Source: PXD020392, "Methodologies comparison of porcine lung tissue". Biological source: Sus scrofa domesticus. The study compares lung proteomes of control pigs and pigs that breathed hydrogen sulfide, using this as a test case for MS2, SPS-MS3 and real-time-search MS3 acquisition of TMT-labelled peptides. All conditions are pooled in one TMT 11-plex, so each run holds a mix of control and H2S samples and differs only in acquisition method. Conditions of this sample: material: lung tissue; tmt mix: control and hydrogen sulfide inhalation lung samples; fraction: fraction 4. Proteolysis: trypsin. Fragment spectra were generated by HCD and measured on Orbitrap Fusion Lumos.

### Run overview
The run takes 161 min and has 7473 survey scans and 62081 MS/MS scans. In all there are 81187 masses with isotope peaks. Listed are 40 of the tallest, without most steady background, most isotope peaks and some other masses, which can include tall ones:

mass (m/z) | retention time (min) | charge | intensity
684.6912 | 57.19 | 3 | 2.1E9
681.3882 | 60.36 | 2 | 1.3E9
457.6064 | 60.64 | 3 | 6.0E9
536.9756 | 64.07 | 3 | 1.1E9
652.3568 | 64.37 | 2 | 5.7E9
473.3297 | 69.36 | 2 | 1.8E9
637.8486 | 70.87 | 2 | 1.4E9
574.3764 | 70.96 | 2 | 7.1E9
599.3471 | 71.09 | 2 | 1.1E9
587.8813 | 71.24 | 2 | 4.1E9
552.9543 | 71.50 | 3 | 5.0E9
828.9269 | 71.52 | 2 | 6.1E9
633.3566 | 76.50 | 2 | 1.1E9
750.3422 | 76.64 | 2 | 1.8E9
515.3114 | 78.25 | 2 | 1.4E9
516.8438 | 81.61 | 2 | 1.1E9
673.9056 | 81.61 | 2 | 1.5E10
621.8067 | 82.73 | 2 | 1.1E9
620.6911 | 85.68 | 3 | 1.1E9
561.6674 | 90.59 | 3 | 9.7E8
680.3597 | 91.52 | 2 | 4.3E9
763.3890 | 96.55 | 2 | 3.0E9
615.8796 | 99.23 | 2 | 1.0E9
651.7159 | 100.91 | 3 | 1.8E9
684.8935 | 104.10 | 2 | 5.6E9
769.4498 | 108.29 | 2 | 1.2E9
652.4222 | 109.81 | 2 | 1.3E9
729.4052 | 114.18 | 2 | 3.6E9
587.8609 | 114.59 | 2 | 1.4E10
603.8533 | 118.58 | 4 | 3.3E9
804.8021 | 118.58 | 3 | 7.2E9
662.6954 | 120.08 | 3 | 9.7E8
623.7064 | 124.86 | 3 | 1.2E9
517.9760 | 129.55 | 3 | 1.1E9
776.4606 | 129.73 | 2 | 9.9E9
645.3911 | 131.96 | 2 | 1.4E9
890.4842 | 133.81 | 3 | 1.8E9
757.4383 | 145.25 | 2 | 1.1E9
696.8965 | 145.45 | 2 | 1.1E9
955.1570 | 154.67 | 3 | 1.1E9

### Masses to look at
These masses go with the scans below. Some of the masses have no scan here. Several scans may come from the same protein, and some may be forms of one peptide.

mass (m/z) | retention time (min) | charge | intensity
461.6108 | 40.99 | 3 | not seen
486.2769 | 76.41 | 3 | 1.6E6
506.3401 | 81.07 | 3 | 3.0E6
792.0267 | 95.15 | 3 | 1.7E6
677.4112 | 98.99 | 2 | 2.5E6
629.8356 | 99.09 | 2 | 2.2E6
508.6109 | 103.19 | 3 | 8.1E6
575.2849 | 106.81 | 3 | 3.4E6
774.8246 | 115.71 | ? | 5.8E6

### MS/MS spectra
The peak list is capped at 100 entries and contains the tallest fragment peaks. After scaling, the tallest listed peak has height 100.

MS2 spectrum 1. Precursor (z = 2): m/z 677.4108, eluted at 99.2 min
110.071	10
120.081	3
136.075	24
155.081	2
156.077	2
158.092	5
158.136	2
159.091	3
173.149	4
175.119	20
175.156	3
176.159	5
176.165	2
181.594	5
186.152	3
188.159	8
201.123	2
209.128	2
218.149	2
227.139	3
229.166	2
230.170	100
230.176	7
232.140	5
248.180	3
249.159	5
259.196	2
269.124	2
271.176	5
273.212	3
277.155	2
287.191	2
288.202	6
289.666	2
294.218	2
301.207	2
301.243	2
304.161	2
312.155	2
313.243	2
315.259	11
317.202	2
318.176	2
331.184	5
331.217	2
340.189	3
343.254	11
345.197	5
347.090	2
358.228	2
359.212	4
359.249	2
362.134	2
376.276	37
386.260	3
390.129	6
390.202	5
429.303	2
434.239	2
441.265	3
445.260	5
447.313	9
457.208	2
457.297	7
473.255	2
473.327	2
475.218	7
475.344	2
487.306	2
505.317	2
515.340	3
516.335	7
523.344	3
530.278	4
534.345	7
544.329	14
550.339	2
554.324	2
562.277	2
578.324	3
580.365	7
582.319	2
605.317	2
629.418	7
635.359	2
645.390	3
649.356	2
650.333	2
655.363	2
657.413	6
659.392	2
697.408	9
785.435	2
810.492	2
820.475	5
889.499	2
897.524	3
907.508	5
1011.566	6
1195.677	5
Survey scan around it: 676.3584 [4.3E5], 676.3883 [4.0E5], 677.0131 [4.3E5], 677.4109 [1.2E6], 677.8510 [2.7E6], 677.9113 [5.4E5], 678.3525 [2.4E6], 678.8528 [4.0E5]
Annotated peaks: 136.075 immonium Y, 230.170 cleaved tag, 315.259 a1, 343.254 b1, 359.249 y1-NH3, 376.276 y1, 429.303 a2, 447.313 y2, 457.297 b2, 516.335 a3, 534.345 y3, 544.329 b3, 629.418 a4, 657.413 b4, 697.408 y4, 810.492 y5, 820.475 b5, 889.499 b6-H2O, 897.524 y6, 907.508 b6, 1011.566 y7
Candidate: [TMT6plex]-INSIYSAK[TMT6plex] [99%]
Source protein: DENN domain containing 2B (A0A8D1HZT8)

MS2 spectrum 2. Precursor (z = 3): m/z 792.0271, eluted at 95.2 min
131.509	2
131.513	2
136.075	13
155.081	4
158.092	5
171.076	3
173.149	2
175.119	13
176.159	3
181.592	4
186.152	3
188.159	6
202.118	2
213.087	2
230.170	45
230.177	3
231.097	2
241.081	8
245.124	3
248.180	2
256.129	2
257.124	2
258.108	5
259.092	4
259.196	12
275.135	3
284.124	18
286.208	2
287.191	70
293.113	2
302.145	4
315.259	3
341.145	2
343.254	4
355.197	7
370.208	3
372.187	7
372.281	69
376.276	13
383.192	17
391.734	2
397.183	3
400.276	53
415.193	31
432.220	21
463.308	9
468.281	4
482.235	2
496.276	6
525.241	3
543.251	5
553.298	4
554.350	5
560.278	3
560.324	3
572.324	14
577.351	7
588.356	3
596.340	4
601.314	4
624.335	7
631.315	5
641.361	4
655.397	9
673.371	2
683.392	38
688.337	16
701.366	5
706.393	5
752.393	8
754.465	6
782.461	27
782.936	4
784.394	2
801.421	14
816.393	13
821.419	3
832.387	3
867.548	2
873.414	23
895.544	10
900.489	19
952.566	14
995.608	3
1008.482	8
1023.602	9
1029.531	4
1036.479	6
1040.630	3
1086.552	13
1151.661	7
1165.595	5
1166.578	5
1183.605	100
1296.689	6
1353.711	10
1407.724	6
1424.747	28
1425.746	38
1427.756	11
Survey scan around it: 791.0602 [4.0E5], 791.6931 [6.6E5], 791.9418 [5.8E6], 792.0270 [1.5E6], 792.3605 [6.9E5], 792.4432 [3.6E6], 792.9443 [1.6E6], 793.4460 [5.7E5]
Annotated peaks: 136.075 immonium Y, 230.170 cleaved tag, 315.259 a1, 343.254 b1, 372.281 a2, 376.276 y1, 400.276 b2, 463.308 y2, 560.324 y3-NH3, 572.324 b4, 577.351 y3, 673.371 a5, 701.366 b5, 706.393 y4, 816.393 b6, 821.419 y5, 873.414 b7, 1008.482 a8, 1036.479 b8
Candidate: [TMT6plex]-LGGDEDGYEEEEDENSK[TMT6plex] picked at isotope +1 [99%]
Source protein: SAP30 binding protein (SAP30BP, A0A8D0U4B6)

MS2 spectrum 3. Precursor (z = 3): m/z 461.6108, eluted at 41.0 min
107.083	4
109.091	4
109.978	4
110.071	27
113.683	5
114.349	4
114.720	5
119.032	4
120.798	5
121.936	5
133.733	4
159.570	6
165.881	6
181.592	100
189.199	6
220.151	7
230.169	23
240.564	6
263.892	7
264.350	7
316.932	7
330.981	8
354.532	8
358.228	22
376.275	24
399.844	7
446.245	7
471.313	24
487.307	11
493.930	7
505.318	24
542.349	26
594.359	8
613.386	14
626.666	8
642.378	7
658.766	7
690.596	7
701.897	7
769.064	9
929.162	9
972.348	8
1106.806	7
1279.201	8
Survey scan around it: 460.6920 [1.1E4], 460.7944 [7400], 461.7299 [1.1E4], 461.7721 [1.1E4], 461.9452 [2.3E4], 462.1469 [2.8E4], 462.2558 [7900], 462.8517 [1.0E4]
Annotated peaks: 110.071 immonium H, 230.169 cleaved tag, 358.228 b1, 376.275 y1, 471.313 b2, 487.307 y2-H2O, 505.318 y2, 542.349 b3, 613.386 b4, 642.378 y3
Candidate: [TMT6plex]-QLAAQHEK[TMT6plex] [99%]
Source protein: Electron transfer flavoprotein-ubiquinone oxidoreductase, mitochondrial (ETFDH, P55931)

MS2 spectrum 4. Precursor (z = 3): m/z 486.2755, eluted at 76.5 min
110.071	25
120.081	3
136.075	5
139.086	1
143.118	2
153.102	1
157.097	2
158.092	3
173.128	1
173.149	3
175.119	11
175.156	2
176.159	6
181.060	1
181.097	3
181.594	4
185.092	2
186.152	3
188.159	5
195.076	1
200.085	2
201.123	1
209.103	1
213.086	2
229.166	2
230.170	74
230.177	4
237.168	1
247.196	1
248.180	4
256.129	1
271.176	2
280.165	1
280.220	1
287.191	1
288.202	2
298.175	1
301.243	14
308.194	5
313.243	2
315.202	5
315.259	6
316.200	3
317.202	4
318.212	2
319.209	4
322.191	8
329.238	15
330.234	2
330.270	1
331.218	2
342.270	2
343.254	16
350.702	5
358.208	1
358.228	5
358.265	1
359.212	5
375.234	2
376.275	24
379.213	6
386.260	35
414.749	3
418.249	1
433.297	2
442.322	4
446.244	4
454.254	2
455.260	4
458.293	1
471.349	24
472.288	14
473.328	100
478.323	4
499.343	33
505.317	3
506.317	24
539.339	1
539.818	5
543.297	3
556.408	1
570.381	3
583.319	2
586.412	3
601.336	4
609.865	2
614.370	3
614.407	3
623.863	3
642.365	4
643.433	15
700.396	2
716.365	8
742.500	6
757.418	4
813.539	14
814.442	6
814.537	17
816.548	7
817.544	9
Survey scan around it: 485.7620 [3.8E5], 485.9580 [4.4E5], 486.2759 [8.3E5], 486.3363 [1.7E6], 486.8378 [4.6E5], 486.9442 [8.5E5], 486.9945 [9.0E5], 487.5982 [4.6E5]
Annotated peaks: 110.071 immonium H, 136.075 immonium Y, 158.092 y1-NH3, 175.119 y1, 230.170 cleaved tag, 271.176 y2-NH3, 280.165 internal-PSL-H2O, 288.202 y2, 298.175 internal-PSL, 315.259 a1, 322.191 b3++, 343.254 b1, 350.702 b4++, 358.208 y3-NH3, 375.234 y3, 379.213 b5++, 455.260 y4-NH3, 472.288 y4, 478.323 a2, 506.317 b2, 583.319 y5-H2O, 700.396 b4, 757.418 b5, 814.442 y8
Candidate: [TMT6plex]-IYHGGVEPSLR [99%]
Source protein: Rab-GAP TBC domain-containing protein (A0A8D0PNR8)

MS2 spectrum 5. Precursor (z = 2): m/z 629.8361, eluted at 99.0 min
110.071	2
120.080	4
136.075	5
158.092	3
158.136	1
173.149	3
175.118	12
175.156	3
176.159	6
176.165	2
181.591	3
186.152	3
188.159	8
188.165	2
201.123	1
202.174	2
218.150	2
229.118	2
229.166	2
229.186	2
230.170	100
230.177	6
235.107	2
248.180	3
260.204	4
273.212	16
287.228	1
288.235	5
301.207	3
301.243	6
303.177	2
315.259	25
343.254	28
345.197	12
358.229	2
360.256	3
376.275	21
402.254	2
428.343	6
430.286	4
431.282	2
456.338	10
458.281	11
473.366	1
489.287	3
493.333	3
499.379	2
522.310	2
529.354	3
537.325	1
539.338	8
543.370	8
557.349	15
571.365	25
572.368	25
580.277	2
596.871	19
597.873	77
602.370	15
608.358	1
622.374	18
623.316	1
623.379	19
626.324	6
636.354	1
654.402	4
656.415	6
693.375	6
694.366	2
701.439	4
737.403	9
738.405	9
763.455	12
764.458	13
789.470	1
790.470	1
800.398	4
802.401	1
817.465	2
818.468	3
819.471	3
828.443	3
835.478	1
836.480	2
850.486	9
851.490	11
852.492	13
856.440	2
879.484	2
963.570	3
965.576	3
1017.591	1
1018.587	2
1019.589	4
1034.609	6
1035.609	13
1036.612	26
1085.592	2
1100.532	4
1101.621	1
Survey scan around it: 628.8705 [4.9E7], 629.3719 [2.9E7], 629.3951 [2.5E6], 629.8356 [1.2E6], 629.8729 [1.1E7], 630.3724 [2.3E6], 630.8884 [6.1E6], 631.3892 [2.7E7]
Annotated peaks: 120.080 immonium F, 136.075 immonium Y, 158.092 y1-NH3, 175.118 y1, 230.170 cleaved tag, 273.212 a1, 301.207 b1, 402.254 b2, 489.287 b3, 608.358 a4, 623.316 y5, 636.354 b4, 693.375 b5, 828.443 a6, 856.440 b6
Candidate: [TMT6plex]-ATSFGYLDR [90%]
Source protein: DENN domain containing 2B (A0A8D1HZT8)

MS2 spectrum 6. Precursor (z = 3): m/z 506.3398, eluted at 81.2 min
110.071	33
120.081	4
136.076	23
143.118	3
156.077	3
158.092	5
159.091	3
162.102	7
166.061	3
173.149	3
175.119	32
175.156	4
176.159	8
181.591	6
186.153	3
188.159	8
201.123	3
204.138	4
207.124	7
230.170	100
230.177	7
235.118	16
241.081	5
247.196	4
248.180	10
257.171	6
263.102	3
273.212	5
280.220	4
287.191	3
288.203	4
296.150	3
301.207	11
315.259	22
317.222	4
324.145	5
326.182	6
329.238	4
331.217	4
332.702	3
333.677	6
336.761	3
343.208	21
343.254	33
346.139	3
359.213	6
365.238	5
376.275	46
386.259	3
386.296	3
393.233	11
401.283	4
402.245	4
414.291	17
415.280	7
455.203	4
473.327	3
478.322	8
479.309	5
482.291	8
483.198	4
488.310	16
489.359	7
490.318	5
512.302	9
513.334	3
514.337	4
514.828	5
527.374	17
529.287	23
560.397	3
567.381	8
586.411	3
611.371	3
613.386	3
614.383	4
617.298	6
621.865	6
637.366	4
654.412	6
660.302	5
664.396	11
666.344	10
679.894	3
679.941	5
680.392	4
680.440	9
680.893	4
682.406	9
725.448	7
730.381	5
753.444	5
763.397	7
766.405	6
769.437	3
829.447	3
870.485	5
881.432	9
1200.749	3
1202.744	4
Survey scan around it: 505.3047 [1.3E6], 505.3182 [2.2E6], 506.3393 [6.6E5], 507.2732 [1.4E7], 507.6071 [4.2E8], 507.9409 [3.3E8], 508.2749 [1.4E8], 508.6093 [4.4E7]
Annotated peaks: 230.170 cleaved tag, 376.275 y1, 415.280 b3++, 479.309 b4++, 489.359 y2, 514.828 b5++, 560.397 y3
Candidate: [TMT6plex]-K[TMT6plex]IEQALK[TMT6plex] [55%] / [TMT6plex]-K[TMT6plex]LEQALK[TMT6plex] [35%]
Source protein: DENN domain containing 2B (A0A8D1HZT8)

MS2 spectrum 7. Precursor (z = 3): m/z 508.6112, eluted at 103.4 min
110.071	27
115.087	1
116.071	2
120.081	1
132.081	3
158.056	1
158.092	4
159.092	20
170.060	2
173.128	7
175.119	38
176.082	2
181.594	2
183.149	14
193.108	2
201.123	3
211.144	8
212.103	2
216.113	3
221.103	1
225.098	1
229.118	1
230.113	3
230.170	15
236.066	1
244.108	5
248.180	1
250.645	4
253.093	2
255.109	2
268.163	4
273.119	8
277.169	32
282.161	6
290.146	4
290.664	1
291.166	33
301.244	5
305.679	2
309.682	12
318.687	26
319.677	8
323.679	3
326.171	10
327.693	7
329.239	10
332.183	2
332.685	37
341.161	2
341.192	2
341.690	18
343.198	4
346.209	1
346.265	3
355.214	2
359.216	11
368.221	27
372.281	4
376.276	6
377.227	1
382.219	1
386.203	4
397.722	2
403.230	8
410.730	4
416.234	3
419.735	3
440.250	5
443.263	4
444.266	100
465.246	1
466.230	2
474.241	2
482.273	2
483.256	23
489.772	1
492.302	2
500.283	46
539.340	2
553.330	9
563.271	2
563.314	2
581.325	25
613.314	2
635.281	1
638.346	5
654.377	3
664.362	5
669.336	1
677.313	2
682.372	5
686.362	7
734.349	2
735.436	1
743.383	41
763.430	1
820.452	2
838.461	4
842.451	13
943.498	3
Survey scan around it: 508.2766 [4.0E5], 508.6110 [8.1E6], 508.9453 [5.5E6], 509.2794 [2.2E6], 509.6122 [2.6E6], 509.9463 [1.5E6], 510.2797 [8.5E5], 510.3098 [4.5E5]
Annotated peaks: 110.071 immonium H, 158.092 y1-NH3, 159.092 immonium W, 173.128 internal-TV-CO, 175.119 y1, 183.149 internal-PL-CO, 201.123 internal-TV, 211.144 internal-PL, 216.113 internal-GW-CO, 225.098 internal-DH-CO, 229.118 internal-LD, 230.170 cleaved tag, 244.108 internal-GW, 250.645 y4++, 253.093 internal-DH, 273.119 y2-NH3, 282.161 b3-H2O++, 290.146 y2, 291.166 b3++, 301.244 a1, 326.171 internal-PLD, 329.239 b1, 332.685 b4-H2O++, 341.161 internal-GWP, 341.690 b4++, 382.219 b5-H2O++, 386.203 y3-NH3, 403.230 y3, 410.730 b6-H2O++, 419.735 b6++, 444.266 b2, 482.273 y4-H2O, 483.256 y4-NH3, 500.283 y4, 553.330 a3, 563.314 b3-H2O, 581.325 b3, 654.377 a4, 664.362 b4-H2O, 669.336 y5-NH3, 682.372 b4, 686.362 y5, 743.383 y6, 763.430 b5-H2O, 820.452 b6-H2O, 838.461 b6, 842.451 y7, 943.498 y8
Candidate: [TMT6plex]-VDHTVGWPLDR [99%]
Source protein: Electron transfer flavoprotein-ubiquinone oxidoreductase, mitochondrial (ETFDH, P55931)

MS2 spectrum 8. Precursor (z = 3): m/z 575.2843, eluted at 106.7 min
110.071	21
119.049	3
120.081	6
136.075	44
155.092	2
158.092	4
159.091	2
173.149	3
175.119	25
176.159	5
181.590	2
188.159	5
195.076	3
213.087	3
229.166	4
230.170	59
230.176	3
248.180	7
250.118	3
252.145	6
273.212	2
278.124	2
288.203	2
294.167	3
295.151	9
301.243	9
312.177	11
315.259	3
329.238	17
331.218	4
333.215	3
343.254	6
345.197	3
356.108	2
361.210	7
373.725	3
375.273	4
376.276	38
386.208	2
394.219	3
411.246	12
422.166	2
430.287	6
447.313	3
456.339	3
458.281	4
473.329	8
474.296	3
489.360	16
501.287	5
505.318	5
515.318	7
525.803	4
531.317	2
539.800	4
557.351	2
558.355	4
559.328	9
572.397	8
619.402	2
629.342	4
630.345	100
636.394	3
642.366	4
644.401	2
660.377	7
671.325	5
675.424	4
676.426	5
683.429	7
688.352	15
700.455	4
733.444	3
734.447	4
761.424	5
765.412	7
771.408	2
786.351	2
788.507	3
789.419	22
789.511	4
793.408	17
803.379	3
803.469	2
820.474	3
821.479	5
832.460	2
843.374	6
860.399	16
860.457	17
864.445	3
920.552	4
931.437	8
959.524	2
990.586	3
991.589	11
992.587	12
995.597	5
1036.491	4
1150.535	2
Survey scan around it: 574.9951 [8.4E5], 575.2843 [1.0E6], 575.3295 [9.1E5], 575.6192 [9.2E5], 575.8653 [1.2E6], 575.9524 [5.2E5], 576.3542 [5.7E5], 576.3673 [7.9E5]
Annotated peaks: 110.071 immonium H, 136.075 immonium Y, 158.092 y1-NH3, 159.091 immonium W, 175.119 y1, 230.170 cleaved tag, 294.167 y2-H2O, 295.151 y2-NH3, 301.243 a1, 312.177 y2, 329.238 b1, 394.219 y3-NH3, 411.246 y3, 515.318 b2, 630.345 b3, 671.325 y5-NH3, 688.352 y5, 765.412 a4, 786.351 y6-NH3, 793.408 b4, 803.379 y6, 843.374 y7-NH3, 860.399 y7, 864.445 b5, 931.437 y8, 1036.491 b7, 1150.535 b8
Candidate: [TMT6plex]-VWDYAGDNYVHR [99%]
Source protein: BRCA1-associated protein (A0A8D0IV69)
Likely co-fragmented peptide: [TMT6plex]-TVETEAVQM[Oxidation]LK[TMT6plex] [z=3] - 376.276 y1, 430.287 b2, 489.360 y2, 559.328 b3, 636.394 y3, 660.377 b4, 789.419 b5, 860.457 b6, 959.524 b7

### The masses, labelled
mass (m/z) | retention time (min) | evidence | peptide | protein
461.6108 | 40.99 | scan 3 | [TMT6plex]-QLAAQHEK[TMT6plex] | ETFDH
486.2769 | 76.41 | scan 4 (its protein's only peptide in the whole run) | [TMT6plex]-IYHGGVEPSLR | Rab-GAP TBC domain-containing protein (A0A8D0PNR8) (rests on one peptide)
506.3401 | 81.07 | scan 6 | [TMT6plex]-K[TMT6plex]IEQALK[TMT6plex] (I or L uncertain) | DENN domain containing 2B (A0A8D1HZT8)
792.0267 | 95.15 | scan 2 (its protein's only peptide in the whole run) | [TMT6plex]-LGGDEDGYEEEEDENSK[TMT6plex] picked at isotope +1 | SAP30BP (rests on one peptide)
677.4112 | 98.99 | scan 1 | [TMT6plex]-INSIYSAK[TMT6plex] | DENN domain containing 2B (A0A8D1HZT8)
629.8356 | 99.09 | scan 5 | [TMT6plex]-ATSFGYLDR | DENN domain containing 2B (A0A8D1HZT8)
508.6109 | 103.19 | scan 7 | [TMT6plex]-VDHTVGWPLDR | ETFDH
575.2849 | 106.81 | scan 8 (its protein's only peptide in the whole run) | [TMT6plex]-VWDYAGDNYVHR | BRCA1-associated protein (A0A8D0IV69) (rests on one peptide)
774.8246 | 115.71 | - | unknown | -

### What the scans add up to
- Scans 1, 5 and 6: 3 peptides of DENN domain containing 2B (A0A8D1HZT8). These scans cover residues 240-248, 431-437 and 760-767 of its 1277 residues.
- Scans 3 and 7: 2 peptides of Electron transfer flavoprotein-ubiquinone oxidoreductase, mitochondrial (ETFDH, P55931). These scans cover residues 89-96 and 291-301 of its 617 residues.